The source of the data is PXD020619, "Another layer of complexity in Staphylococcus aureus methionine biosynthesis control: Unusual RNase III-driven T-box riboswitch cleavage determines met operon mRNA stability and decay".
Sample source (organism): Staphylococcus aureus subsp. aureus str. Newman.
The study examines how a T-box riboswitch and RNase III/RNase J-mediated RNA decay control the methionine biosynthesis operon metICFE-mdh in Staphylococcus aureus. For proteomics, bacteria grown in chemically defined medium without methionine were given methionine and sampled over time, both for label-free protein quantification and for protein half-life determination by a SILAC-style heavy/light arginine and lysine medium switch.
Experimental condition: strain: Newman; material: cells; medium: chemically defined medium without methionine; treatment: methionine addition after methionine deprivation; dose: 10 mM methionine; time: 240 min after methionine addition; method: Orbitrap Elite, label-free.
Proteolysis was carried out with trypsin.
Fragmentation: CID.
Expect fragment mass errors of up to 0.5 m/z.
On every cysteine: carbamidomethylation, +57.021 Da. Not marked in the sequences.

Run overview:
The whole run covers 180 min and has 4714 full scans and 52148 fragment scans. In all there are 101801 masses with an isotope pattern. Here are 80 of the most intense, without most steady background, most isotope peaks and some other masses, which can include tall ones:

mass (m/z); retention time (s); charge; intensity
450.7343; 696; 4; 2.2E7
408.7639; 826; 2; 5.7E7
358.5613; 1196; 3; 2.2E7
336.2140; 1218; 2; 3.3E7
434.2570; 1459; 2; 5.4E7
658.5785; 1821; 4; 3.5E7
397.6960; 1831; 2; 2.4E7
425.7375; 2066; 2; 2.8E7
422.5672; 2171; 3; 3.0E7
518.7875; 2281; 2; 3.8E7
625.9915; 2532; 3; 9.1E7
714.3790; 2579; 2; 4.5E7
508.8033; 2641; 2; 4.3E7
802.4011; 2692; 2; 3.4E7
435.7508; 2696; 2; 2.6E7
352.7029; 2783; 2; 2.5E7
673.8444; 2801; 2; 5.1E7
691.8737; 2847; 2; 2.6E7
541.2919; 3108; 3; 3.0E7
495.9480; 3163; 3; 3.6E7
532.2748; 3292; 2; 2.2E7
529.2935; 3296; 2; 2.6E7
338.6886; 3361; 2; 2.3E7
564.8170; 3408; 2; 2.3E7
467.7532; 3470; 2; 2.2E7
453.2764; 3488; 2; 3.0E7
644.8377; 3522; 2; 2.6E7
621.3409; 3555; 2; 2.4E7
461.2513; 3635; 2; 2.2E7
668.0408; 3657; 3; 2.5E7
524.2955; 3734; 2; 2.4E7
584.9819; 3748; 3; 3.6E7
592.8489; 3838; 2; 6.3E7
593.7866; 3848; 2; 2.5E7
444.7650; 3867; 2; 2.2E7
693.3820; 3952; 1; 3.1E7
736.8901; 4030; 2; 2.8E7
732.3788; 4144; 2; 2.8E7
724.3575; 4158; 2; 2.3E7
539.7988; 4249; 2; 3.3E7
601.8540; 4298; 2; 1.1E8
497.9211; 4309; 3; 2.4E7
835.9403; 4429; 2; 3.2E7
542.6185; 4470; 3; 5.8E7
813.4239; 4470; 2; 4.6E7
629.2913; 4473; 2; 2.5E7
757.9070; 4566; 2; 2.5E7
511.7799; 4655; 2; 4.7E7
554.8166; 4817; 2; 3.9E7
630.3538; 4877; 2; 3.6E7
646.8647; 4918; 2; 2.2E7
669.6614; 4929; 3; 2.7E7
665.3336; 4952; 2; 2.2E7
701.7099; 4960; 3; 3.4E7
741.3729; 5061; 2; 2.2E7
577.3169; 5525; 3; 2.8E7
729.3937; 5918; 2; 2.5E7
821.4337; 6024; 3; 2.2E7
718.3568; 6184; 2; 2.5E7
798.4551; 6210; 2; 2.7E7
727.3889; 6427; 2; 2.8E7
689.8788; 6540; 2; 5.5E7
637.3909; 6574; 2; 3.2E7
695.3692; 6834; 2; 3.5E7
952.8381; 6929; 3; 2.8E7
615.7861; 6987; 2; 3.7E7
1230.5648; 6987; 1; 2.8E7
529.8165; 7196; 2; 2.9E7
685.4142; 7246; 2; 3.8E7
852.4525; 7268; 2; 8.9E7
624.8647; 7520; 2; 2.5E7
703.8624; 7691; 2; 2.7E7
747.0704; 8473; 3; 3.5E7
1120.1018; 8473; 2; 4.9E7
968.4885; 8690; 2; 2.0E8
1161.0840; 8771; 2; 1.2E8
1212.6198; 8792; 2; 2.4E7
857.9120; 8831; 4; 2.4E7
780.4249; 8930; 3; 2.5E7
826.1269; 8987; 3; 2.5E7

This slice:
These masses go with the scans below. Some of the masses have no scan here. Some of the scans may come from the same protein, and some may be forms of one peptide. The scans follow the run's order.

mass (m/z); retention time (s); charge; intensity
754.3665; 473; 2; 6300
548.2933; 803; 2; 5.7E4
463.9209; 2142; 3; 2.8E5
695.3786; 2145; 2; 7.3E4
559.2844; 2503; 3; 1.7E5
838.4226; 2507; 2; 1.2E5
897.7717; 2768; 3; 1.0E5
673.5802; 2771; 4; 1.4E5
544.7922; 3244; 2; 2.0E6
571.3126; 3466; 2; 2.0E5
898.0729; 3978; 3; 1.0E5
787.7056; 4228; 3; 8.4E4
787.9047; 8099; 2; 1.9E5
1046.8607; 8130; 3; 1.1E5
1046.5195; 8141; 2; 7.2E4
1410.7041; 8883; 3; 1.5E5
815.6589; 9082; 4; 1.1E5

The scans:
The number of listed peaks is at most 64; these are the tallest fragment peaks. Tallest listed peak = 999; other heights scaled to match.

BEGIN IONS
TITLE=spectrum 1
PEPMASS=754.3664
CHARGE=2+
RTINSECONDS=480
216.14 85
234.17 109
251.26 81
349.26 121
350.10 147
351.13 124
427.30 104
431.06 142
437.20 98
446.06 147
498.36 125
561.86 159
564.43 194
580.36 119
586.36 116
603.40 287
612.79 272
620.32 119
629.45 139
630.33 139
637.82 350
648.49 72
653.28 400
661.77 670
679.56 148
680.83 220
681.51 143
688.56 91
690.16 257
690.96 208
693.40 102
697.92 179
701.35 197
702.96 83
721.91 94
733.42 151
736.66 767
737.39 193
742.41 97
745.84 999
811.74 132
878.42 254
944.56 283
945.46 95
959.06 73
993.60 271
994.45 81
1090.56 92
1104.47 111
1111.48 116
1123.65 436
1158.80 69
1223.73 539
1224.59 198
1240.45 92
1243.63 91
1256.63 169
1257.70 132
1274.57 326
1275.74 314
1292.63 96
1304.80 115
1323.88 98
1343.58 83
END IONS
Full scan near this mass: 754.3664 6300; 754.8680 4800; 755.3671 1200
Interpreted peaks: [(234.17, "y2"), (349.26, "y3"), (564.43, "y5"), (679.56, "y6"), (878.42, "y8"), (993.60, "y9"), (561.86, "y10(2+)"), (1223.73, "y11"), (661.77, "y12(2+)"), (630.33, "b6"), (944.56, "b9"), (1274.57, "b12"), (637.82, "b12(2+)"), (733.42, "y7-NH3"), (498.36, "b5-NH3"), (1256.63, "b12-H2O"), (745.84, "precursor-H2O(2+)"), (945.46, "b9 13C"), (994.45, "y9 13C"), (1224.59, "y11 13C"), (1275.74, "b12 13C")]
Top candidate: NAVTEDKADSKDSK (very strong, 99%)
Source protein: Uncharacterized protein SAV0385 (SAV0385, P60854)

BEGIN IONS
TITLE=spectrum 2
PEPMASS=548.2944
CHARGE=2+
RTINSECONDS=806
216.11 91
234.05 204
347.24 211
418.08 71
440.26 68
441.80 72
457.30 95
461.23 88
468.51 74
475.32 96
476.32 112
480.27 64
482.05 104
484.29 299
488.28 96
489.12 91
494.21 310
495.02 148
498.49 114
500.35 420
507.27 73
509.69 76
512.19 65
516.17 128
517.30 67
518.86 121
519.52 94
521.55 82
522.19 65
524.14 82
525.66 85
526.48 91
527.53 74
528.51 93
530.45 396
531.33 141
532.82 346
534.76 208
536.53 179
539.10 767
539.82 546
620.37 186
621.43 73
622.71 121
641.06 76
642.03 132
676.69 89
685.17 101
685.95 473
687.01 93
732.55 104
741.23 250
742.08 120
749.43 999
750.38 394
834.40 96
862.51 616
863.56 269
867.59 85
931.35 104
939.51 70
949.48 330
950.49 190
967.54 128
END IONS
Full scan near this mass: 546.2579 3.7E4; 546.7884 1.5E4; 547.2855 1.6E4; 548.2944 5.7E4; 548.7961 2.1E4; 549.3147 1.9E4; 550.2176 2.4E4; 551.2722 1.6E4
Interpreted peaks: [(234.05, "y2"), (347.24, "y3"), (476.32, "y4"), (939.51, "y8"), (457.30, "b4"), (620.37, "b5"), (749.43, "b6"), (862.51, "b7"), (949.48, "b8"), (440.26, "b4-NH3"), (539.10, "precursor-H2O(2+)"), (750.38, "b6 13C"), (863.56, "b7 13C"), (950.49, "b8 13C")]
Top candidate: RQTAYELSK (very strong, 99%)
Source protein: succinate dehydrogenase (sdhB, A0A0H3KFW0)

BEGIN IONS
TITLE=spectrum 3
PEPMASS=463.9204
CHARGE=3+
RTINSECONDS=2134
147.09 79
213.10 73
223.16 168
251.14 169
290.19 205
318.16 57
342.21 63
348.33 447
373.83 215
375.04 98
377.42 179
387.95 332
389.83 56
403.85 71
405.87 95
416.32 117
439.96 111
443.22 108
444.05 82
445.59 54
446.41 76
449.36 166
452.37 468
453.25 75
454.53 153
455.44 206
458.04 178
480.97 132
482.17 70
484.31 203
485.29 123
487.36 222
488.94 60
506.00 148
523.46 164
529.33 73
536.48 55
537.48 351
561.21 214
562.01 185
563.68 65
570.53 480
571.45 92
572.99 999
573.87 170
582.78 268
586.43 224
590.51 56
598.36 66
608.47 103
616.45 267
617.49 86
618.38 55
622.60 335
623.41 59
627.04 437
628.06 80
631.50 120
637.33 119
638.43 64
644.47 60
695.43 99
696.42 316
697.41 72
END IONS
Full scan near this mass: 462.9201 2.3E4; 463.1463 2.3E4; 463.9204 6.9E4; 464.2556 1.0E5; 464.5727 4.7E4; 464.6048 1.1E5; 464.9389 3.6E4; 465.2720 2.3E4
Interpreted peaks: [(147.09, "y1"), (487.36, "y5"), (616.45, "y6"), (377.42, "y7(2+)"), (405.87, "y8(2+)"), (449.36, "y9(2+)"), (506.00, "y10(2+)"), (570.53, "y11(2+)"), (627.04, "y12(2+)"), (251.14, "b2"), (637.33, "b6"), (387.95, "b7(2+)"), (452.37, "b8(2+)"), (480.97, "b9(2+)"), (537.48, "b10(2+)"), (572.99, "b11(2+)"), (622.60, "b12(2+)"), (223.16, "a2"), (458.04, "precursor-H2O(3+)"), (617.49, "y6 13C"), (638.43, "b6 13C")]
Top candidate: HIELSGHEGIAVK (very strong, 99%)
Source protein: Pyridoxal 5'-phosphate synthase subunit PdxT (pdxT, A6QEH2)

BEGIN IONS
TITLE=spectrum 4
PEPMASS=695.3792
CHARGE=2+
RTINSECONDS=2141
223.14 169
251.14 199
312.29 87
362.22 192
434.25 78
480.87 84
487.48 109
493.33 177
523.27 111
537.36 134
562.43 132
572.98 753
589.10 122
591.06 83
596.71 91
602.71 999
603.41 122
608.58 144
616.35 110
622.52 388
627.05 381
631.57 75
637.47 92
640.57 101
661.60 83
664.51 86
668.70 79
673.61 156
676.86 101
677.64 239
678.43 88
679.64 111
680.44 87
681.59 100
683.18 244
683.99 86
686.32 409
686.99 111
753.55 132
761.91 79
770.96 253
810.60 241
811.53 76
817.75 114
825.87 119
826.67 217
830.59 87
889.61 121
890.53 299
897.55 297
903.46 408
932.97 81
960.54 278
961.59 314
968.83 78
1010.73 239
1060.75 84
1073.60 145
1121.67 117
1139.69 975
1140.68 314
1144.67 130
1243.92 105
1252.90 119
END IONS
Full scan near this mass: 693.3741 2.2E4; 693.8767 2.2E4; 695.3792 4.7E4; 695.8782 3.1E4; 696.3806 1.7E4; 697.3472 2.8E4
The same neutral mass as scan 3, at another charge and at about the same time. Recurring here: scan 3's b2, b6, b10(2+), b11(2+), b12(2+), y5, y6 and y12(2+).
Interpreted peaks: [(487.48, "y5"), (616.35, "y6"), (753.55, "y7"), (810.60, "y8"), (897.55, "y9"), (1010.73, "y10"), (1139.69, "y11"), (1252.90, "y12"), (627.05, "y12(2+)"), (251.14, "b2"), (493.33, "b4"), (637.47, "b6"), (903.46, "b8"), (960.54, "b9"), (1073.60, "b10"), (537.36, "b10(2+)"), (1144.67, "b11"), (572.98, "b11(2+)"), (622.52, "b12(2+)"), (1121.67, "y11-H2O"), (362.22, "b3-H2O"), (562.43, "b5-H2O"), (223.14, "a2"), (686.32, "precursor-H2O(2+)"), (811.53, "y8 13C"), (1140.68, "y11 13C")]
Top candidate: HIELSGHEGIAVK (very strong, 99%)
Source protein: Pyridoxal 5'-phosphate synthase subunit PdxT (pdxT, A6QEH2)

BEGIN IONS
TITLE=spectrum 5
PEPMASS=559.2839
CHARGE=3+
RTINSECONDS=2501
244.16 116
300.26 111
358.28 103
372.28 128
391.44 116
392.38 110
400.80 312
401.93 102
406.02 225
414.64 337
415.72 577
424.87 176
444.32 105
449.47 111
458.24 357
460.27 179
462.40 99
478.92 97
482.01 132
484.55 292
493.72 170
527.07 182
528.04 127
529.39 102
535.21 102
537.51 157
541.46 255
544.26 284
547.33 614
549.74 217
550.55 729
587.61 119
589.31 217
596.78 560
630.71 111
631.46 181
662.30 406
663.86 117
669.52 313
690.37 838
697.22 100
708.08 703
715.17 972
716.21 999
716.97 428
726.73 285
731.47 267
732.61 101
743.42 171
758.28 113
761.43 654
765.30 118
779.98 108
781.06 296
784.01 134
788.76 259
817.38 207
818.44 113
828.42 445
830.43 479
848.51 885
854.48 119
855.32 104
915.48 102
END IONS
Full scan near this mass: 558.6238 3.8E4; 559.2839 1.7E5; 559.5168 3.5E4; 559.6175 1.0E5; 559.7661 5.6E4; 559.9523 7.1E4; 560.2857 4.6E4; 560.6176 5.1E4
Interpreted peaks: [(460.27, "y4"), (589.31, "y5"), (690.37, "y6"), (761.43, "y7"), (848.51, "y8"), (424.87, "y8(2+)"), (731.47, "y13(2+)"), (358.28, "b6(2+)"), (828.42, "b7"), (414.64, "b7(2+)"), (915.48, "b8"), (458.24, "b8(2+)"), (493.72, "b9(2+)"), (544.26, "b10(2+)"), (765.30, "b14(2+)")]
Top candidate: VDKEDQISATEAIEK (very strong, 99%)
Source protein: Uncharacterized protein SAV0385 (SAV0385, P60854)

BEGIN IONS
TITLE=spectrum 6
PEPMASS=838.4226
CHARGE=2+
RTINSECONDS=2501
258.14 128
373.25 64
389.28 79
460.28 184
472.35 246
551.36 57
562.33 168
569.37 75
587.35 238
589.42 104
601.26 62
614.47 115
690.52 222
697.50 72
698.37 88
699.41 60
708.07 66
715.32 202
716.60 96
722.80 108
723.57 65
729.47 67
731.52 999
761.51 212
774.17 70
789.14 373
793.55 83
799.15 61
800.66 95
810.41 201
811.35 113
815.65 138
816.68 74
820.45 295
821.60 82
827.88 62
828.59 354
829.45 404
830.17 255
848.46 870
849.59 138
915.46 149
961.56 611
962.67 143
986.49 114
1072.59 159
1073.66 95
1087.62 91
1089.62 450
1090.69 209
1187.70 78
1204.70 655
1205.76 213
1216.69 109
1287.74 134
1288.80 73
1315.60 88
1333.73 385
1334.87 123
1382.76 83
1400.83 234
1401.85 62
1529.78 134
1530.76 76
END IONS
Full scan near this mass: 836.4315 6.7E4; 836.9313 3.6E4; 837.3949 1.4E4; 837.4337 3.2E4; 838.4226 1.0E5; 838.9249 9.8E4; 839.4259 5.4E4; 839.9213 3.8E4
The same neutral mass as scan 5, in a different charge state and at about the same time. Shared peaks include scan 5's b7, b8, y4, y5, y6, y7, y8 and y13(2+).
Interpreted peaks: [(389.28, "y3"), (460.28, "y4"), (589.42, "y5"), (690.52, "y6"), (761.51, "y7"), (848.46, "y8"), (961.56, "y9"), (1089.62, "y10"), (1204.70, "y11"), (1333.73, "y12"), (731.52, "y13(2+)"), (789.14, "y14(2+)"), (472.35, "b4"), (587.35, "b5"), (715.32, "b6"), (828.59, "b7"), (915.46, "b8"), (986.49, "b9"), (1087.62, "b10"), (1216.69, "b11"), (1287.74, "b12"), (1400.83, "b13"), (1529.78, "b14"), (258.14, "y2-H2O"), (1072.59, "y10-NH3"), (1187.70, "y11-NH3"), (569.37, "b5-H2O"), (697.50, "b6-H2O"), (698.37, "b6-NH3"), (810.41, "b7-H2O"), (1382.76, "b13-H2O"), (829.45, "precursor-H2O(2+)"), (811.35, "b7-H2O 13C"), (849.59, "y8 13C"), (962.67, "y9 13C"), (1073.66, "y10-NH3 13C"), (1090.69, "y10 13C"), (1205.76, "y11 13C"), (1288.80, "b12 13C"), (1334.87, "y12 13C"), (1401.85, "b13 13C"), (1530.76, "b14 13C")]
Top candidate: VDKEDQISATEAIEK (very strong, 99%)
Source protein: Uncharacterized protein SAV0385 (SAV0385, P60854)

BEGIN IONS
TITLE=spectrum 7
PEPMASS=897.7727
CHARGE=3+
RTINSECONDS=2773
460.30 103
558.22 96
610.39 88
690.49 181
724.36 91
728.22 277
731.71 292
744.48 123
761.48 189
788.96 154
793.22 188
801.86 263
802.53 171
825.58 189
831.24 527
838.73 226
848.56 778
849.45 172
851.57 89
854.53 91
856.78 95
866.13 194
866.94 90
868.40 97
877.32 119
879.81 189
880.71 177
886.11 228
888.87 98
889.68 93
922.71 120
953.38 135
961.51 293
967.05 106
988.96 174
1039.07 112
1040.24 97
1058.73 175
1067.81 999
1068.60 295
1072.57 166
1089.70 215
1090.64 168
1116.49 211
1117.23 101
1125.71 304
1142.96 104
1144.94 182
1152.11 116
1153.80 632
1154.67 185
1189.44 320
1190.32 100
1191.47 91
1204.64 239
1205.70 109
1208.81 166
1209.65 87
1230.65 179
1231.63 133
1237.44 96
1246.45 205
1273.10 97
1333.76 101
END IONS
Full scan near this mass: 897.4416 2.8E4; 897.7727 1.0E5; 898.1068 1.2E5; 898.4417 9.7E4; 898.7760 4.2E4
Relative to scan 6, this peptide measures about 1015.47 Da heavier. Shared peaks include that scan's y7, y8, y9, y10, y11, y12, y13(2+) and y14(2+).
Interpreted peaks: [(460.30, "y4"), (690.49, "y6"), (761.48, "y7"), (848.56, "y8"), (961.51, "y9"), (1089.70, "y10"), (1204.64, "y11"), (1333.76, "y12"), (731.71, "y13(2+)"), (788.96, "y14(2+)"), (838.73, "y15(2+)"), (953.38, "y17(2+)"), (1039.07, "y19(2+)"), (1067.81, "y20(2+)"), (1153.80, "y22(2+)"), (1189.44, "y23(2+)"), (1246.45, "y24(2+)"), (831.24, "y24(3+)"), (558.22, "b6"), (1230.65, "b13"), (801.86, "b16(2+)"), (866.13, "b17(2+)"), (922.71, "b18(2+)"), (1152.11, "b23(2+)"), (1208.81, "b24(2+)"), (1273.10, "b25(2+)"), (744.48, "b15(2+) or y7-NH3"), (849.45, "y8 13C"), (1090.64, "y10 13C"), (1205.70, "y11 13C"), (1231.63, "b13 13C")]
Top candidate: AENAGDGTATKVDKEDQISATEAIEK (very strong, 99%)
Source protein: Uncharacterized protein SAV0385 (SAV0385, P60854)

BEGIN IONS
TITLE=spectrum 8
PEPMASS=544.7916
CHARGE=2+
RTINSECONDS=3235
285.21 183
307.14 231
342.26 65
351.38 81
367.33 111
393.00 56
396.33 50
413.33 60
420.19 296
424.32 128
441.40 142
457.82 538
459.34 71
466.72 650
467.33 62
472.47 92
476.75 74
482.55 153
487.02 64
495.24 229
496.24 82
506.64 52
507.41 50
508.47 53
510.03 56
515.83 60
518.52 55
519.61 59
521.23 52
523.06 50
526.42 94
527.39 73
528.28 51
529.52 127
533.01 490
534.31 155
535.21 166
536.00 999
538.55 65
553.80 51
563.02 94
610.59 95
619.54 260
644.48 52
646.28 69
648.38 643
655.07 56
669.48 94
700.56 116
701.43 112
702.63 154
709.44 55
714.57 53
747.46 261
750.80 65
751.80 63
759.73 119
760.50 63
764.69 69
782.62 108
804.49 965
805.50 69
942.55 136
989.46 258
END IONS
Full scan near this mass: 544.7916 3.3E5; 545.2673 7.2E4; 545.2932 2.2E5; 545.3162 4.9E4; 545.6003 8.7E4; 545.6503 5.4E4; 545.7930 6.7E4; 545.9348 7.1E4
Interpreted peaks: [(307.14, "y2"), (420.19, "y3"), (648.38, "y5"), (747.46, "y6"), (804.49, "y7"), (466.72, "y8(2+)"), (989.46, "y9"), (495.24, "y9(2+)"), (285.21, "b3"), (342.26, "b4"), (441.40, "b5"), (669.48, "b7"), (782.62, "b8"), (942.55, "b9"), (457.82, "y8-H2O(2+)"), (424.32, "b5-NH3"), (413.33, "a5"), (536.00, "precursor-H2O(2+)"), (805.50, "y7 13C")]
Top candidate: VGQGVDILCK (very strong, 99%)
Source protein: Pyridoxal 5'-phosphate synthase subunit PdxT (pdxT, A6QEH2)

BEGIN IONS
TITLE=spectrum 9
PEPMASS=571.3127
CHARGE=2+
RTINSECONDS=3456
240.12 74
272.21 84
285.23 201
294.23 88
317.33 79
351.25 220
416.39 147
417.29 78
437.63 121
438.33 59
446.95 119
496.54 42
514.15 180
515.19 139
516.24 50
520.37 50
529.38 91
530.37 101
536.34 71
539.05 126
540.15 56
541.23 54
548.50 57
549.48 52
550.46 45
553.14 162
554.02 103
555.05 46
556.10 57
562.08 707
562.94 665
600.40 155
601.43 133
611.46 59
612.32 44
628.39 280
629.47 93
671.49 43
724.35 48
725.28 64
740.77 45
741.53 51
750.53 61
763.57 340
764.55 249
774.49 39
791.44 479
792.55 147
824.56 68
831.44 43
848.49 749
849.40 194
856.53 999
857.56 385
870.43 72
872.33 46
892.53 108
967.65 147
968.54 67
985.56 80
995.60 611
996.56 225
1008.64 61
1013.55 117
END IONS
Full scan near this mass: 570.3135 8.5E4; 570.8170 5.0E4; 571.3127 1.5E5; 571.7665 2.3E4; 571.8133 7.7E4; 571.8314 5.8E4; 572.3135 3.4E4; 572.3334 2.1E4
Interpreted peaks: [(294.23, "y2"), (351.25, "y3"), (514.15, "y4"), (741.53, "y6"), (985.56, "y8"), (628.39, "b5"), (791.44, "b6"), (848.49, "b7"), (995.60, "b8"), (724.35, "y6-NH3"), (611.46, "b5-NH3"), (774.49, "b6-NH3"), (831.44, "b7-NH3"), (600.40, "a5"), (562.08, "precursor-H2O(2+)"), (629.47, "b5 13C"), (792.55, "b6 13C"), (849.40, "b7 13C"), (996.56, "b8 13C")]
Top candidate: RLMNLYGFK (very strong, 99%)
Source protein: Pyridoxal 5'-phosphate synthase subunit PdxT (pdxT, A6QEH2)

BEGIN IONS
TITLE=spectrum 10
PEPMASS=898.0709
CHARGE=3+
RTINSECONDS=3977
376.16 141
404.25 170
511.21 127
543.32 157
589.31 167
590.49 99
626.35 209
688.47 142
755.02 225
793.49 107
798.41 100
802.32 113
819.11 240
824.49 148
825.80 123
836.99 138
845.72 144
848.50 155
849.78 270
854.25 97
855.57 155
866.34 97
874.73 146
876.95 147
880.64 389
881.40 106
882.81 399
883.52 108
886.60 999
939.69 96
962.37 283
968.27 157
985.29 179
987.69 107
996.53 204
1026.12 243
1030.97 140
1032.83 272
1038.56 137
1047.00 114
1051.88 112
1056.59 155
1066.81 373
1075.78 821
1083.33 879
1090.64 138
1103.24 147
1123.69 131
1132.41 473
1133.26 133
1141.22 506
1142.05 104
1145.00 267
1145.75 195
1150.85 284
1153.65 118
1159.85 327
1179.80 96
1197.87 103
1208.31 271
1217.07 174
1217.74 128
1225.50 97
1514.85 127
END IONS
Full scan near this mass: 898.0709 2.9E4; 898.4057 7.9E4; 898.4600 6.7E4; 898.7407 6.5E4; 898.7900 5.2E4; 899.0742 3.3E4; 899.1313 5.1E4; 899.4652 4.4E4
Interpreted peaks: [(404.25, "y3"), (589.31, "y5"), (688.47, "y6"), (848.50, "y7"), (962.37, "y8"), (1090.64, "y9"), (755.02, "y13(2+)"), (819.11, "y14(2+)"), (882.81, "y15(2+)"), (939.69, "y16(2+)"), (968.27, "y17(2+)"), (996.53, "y18(2+)"), (1047.00, "y19(2+)"), (1075.78, "y20(2+)"), (1141.22, "y21(2+)"), (1197.87, "y22(2+)"), (543.32, "b5"), (1056.59, "b11"), (802.32, "b16(2+)"), (866.34, "b17(2+)"), (1145.00, "b22(2+)"), (1225.50, "b23(2+)"), (798.41, "b9-NH3")]
Top candidate: LNALMGTGGLQQCGNSQNCVNACPK (very strong, 99%)
Source protein: succinate dehydrogenase (sdhB, A0A0H3KFW0)

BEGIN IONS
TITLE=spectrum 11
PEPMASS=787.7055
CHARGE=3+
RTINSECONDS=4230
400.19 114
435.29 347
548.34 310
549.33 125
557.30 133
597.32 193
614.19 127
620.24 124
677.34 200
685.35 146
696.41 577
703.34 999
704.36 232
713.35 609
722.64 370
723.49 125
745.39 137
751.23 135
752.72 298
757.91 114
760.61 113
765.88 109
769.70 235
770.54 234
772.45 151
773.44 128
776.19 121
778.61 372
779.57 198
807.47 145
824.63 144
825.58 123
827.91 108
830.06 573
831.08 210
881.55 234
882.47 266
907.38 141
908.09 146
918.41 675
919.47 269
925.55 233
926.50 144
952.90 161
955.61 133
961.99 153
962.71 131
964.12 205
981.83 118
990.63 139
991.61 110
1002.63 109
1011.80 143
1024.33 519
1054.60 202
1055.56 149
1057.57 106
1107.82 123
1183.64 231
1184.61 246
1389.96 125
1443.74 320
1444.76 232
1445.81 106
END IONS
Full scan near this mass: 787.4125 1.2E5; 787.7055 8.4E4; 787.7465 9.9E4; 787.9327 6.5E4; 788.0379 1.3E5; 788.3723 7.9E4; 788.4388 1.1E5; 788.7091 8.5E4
Interpreted peaks: [(435.29, "y3"), (548.34, "y4"), (677.34, "y5"), (925.55, "y7"), (1054.60, "y8"), (1183.64, "y9"), (1443.74, "y11"), (722.64, "y11(2+)"), (830.06, "y13(2+)"), (981.83, "y16(2+)"), (400.19, "b3"), (703.34, "b6"), (918.41, "b8"), (769.70, "b13(2+)"), (907.38, "b15(2+)"), (964.12, "b16(2+)"), (807.47, "y6-NH3"), (713.35, "y11-H2O(2+)"), (685.35, "b6-H2O"), (772.45, "b7-H2O"), (760.61, "b13-H2O(2+)"), (549.33, "y4 13C"), (704.36, "b6 13C"), (919.47, "b8 13C"), (926.50, "y7 13C"), (1055.56, "y8 13C"), (1444.76, "y11 13C")]
Top candidate: RQDTSDSKPYEETFEIPYR (very strong, 99%)
Source protein: succinate dehydrogenase (sdhB, A0A0H3KFW0)

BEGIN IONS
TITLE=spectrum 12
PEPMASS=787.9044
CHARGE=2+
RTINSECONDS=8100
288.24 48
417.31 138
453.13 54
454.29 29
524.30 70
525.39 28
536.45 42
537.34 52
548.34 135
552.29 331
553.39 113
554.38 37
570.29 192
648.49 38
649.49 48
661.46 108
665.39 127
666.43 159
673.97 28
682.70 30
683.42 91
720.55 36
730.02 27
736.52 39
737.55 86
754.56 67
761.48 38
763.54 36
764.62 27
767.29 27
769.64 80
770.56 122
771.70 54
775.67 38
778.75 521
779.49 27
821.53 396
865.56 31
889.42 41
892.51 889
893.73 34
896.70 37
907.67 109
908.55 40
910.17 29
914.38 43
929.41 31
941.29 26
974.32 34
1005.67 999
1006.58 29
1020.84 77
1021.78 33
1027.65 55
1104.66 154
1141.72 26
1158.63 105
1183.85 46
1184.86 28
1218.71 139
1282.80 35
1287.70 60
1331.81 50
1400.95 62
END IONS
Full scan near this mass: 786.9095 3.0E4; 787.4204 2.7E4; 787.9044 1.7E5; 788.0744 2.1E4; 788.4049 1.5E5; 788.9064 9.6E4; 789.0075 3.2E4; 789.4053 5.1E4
Interpreted peaks: [(288.24, "y2"), (417.31, "y3"), (548.34, "y4"), (661.46, "y5"), (821.53, "y6"), (892.51, "y7"), (1005.67, "y8"), (1104.66, "y9"), (1218.71, "y10"), (1331.81, "y11"), (570.29, "b5"), (683.42, "b6"), (754.56, "b7"), (914.38, "b8"), (1027.65, "b9"), (1158.63, "b10"), (1287.70, "b11"), (552.29, "b5-H2O"), (665.39, "b6-H2O"), (736.52, "b7-H2O"), (737.55, "b7-NH3"), (1141.72, "b10-NH3"), (666.43, "b6-NH3 or y11(2+)"), (778.75, "precursor-H2O(2+)"), (1006.58, "y8 13C")]
Top candidate: ENLNVIACLMEIR (very strong, 99%)
Source protein: succinate dehydrogenase (sdhB, A0A0H3KFW0)

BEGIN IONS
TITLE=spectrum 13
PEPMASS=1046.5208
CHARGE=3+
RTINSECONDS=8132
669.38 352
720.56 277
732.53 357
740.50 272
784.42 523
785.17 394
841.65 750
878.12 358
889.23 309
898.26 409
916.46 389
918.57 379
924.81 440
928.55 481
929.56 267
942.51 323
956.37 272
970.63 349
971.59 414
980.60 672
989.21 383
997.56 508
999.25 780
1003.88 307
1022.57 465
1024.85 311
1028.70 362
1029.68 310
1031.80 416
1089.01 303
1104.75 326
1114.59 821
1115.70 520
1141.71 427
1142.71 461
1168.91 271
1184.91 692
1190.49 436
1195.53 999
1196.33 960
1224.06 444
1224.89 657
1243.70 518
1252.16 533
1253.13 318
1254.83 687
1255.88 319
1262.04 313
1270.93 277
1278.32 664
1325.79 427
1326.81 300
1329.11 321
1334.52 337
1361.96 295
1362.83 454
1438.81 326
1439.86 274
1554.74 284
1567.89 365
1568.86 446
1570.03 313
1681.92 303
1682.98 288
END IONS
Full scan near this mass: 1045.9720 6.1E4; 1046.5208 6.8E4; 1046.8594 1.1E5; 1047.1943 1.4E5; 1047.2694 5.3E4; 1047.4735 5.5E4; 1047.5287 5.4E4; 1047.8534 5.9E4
Interpreted peaks: [(669.38, "y5"), (740.50, "y6"), (928.55, "y8"), (1114.59, "y10"), (1243.70, "y11"), (1567.89, "y14"), (784.42, "y14(2+)"), (1681.92, "y15"), (942.51, "y17(2+)"), (999.25, "y18(2+)"), (1334.52, "y24(2+)"), (1028.70, "b9"), (1141.71, "b10"), (1254.83, "b11"), (1325.79, "b12"), (841.65, "y15(2+) or y7"), (1438.81, "b26(2+) or b13-H2O"), (929.56, "y8 13C"), (1115.70, "y10 13C"), (1255.88, "b11 13C"), (1326.81, "b12 13C"), (1682.98, "y15 13C")]
Top candidate: LKNDEVSELILAMNPNLEGESTAMYISR (weak, 50%); alternatively LKSDEVNELILAMNPNLEGESTAMYISR (weak, 45%)
More than one peptide fits the precursor and some of the fragments.
Source protein: Recombination protein RecR (recR, A6QED4), if the peptide is right

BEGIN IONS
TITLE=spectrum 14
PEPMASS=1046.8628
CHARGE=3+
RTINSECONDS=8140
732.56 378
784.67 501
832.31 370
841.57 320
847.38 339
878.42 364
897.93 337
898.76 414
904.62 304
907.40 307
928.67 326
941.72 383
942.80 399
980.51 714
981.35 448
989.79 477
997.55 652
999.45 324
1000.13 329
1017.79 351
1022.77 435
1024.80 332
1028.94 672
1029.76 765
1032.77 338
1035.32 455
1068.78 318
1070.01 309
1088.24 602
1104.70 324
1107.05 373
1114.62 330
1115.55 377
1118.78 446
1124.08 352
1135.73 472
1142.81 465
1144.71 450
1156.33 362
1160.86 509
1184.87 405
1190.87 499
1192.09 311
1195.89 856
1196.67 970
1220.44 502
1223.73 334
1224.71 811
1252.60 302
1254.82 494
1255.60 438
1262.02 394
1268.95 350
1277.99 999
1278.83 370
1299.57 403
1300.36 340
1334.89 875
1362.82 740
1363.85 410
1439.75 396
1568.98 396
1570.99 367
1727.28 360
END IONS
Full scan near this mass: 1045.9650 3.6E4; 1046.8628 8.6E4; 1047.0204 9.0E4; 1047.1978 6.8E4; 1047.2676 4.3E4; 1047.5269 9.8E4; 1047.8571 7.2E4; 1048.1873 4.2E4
Interpreted peaks: [(841.57, "y7"), (928.67, "y8"), (1114.62, "y10"), (907.40, "y16(2+)"), (942.80, "y17(2+)"), (999.45, "y18(2+)"), (1220.44, "y22(2+)"), (1334.89, "y24(2+)"), (1254.82, "b11")]
Top candidate: LKNDEVSELILAMNPN[+0.9840]LEGESTAMYISR (very weak, 25%); alternatively LKNDEVSELILAMNPNLEGESTAMYISR picked at isotope +1 (very weak, 20%); alternatively LKSDEVNELILAMNPNLEGESTAMYISR picked at isotope +1 (very weak, 15%); alternatively LKNDEVSELILAMN[+0.9840]PNLEGESTAMYISR (very weak, 5%)
Source protein: Recombination protein RecR (recR, A6QED4), if the peptide is right

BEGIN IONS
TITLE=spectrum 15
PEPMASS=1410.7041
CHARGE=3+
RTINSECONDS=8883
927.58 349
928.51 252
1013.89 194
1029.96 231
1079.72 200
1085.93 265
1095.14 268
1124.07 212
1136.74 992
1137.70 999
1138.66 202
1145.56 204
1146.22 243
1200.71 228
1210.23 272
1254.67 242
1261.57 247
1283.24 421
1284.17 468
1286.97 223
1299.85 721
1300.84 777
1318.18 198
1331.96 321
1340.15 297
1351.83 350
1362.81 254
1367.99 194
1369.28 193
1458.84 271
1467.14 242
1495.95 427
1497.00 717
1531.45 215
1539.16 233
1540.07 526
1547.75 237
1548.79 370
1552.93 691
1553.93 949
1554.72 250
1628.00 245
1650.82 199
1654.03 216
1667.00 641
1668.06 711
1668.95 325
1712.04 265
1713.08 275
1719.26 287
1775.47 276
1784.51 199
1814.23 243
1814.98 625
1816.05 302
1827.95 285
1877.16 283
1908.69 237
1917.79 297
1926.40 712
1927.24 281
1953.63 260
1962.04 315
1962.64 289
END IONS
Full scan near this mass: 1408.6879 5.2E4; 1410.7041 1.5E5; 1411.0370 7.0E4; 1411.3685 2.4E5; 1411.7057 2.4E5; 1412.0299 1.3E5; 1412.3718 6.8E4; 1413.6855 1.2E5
Interpreted peaks: [(1079.72, "y10"), (1136.74, "y11"), (1299.85, "y12"), (1495.95, "y14"), (1552.93, "y15"), (1667.00, "y16"), (927.58, "b9"), (1254.67, "b12"), (1712.04, "b16"), (1145.56, "b21(2+)"), (1340.15, "b24(2+)"), (1547.75, "b28(2+)"), (1719.26, "b32(2+)"), (928.51, "b9 13C"), (1668.06, "y16 13C"), (1713.08, "b16 13C")]
Top candidate: ASQGSVFHLPVMTQDLDTFITQFNGPVYGTALENAVAYK (strong, 90%)
Source protein: SpoU rRNA Methylase family protein (NWMN_1048, A0A0H3KFV4)

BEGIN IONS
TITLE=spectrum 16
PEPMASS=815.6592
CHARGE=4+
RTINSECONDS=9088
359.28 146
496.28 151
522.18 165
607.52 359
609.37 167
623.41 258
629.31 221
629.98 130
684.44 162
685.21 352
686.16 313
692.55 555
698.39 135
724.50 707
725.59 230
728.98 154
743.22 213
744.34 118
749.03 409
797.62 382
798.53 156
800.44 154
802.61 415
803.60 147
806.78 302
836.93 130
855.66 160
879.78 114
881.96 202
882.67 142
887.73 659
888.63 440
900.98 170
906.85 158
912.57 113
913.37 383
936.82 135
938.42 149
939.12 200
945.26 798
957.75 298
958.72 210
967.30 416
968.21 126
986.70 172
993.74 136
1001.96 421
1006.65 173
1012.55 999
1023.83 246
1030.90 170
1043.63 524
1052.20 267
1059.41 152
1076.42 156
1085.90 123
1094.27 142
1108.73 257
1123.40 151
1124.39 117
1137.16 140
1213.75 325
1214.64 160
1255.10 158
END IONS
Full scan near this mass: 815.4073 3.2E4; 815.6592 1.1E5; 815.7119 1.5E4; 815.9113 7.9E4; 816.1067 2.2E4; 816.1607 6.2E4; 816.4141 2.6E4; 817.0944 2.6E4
Interpreted peaks: [(359.28, "y3"), (496.28, "y4"), (609.37, "y5"), (724.50, "y6"), (986.70, "y8"), (1043.63, "y9"), (1213.75, "y11"), (607.52, "y11(2+)"), (692.55, "y13(2+)"), (749.03, "y14(2+)"), (806.78, "y15(2+)"), (945.26, "y17(2+)"), (1001.96, "y18(2+)"), (1059.41, "y19(2+)"), (1012.55, "y27(3+)"), (623.41, "b6"), (629.31, "b11(2+)"), (743.22, "b13(2+)"), (881.96, "b15(2+)"), (938.42, "b16(2+)"), (967.30, "b17(2+)"), (1023.83, "b18(2+)"), (1052.20, "b19(2+)"), (1108.73, "b20(2+)"), (1137.16, "b21(2+)"), (887.73, "y7 or y16(2+)"), (725.59, "y6 13C"), (1214.64, "y11 13C")]
Top candidate: SHGDLIKDFEDINYDLGIGLGVYDIHSPR picked at isotope +1 (strong, 90%)
Source protein: 5-methyltetrahydropteroyltriglutamate--homocysteine methyltransferase (metE, A6QE38)

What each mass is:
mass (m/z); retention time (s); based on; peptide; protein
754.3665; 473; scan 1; NAVTEDKADSKDSK; SAV0385
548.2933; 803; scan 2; RQTAYELSK; sdhB
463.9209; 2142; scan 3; HIELSGHEGIAVK; pdxT
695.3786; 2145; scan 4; HIELSGHEGIAVK; pdxT
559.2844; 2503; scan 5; VDKEDQISATEAIEK; SAV0385
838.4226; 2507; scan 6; VDKEDQISATEAIEK; SAV0385
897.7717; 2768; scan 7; AENAGDGTATKVDKEDQISATEAIEK; SAV0385
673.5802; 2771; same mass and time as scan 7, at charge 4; AENAGDGTATKVDKEDQISATEAIEK; SAV0385
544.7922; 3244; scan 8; VGQGVDILCK; pdxT
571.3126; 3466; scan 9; RLMNLYGFK; pdxT
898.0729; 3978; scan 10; LNALMGTGGLQQCGNSQNCVNACPK; sdhB
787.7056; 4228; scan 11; RQDTSDSKPYEETFEIPYR; sdhB
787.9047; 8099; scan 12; ENLNVIACLMEIR; sdhB
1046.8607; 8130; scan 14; LKNDEVSELILAMNPN[+0.9840]LEGESTAMYISR (only a guess); recR, if the peptide is right
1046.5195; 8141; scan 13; LKNDEVSELILAMNPNLEGESTAMYISR (uncertain); recR, if the peptide is right
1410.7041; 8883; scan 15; ASQGSVFHLPVMTQDLDTFITQFNGPVYGTALENAVAYK; SpoU rRNA Methylase family protein (A0A0H3KFV4)
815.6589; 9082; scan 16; SHGDLIKDFEDINYDLGIGLGVYDIHSPR picked at isotope +1; metE

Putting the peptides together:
- Scans 1, 5, 6 and 7: 3 peptides of Uncharacterized protein SAV0385 (SAV0385, P60854). These scans cover residues 180-193 and 209-234 of its 318 residues.
- Scans 2, 10, 11 and 12: 4 peptides of succinate dehydrogenase (sdhB, A0A0H3KFW0). These scans cover residues 29-60, 162-170 and 216-240 of its 271 residues.
- Scans 3, 4, 8 and 9: 3 peptides of Pyridoxal 5'-phosphate synthase subunit PdxT (pdxT, A6QEH2). These scans cover residues 18-30, 53-61 and 137-146 of its 186 residues.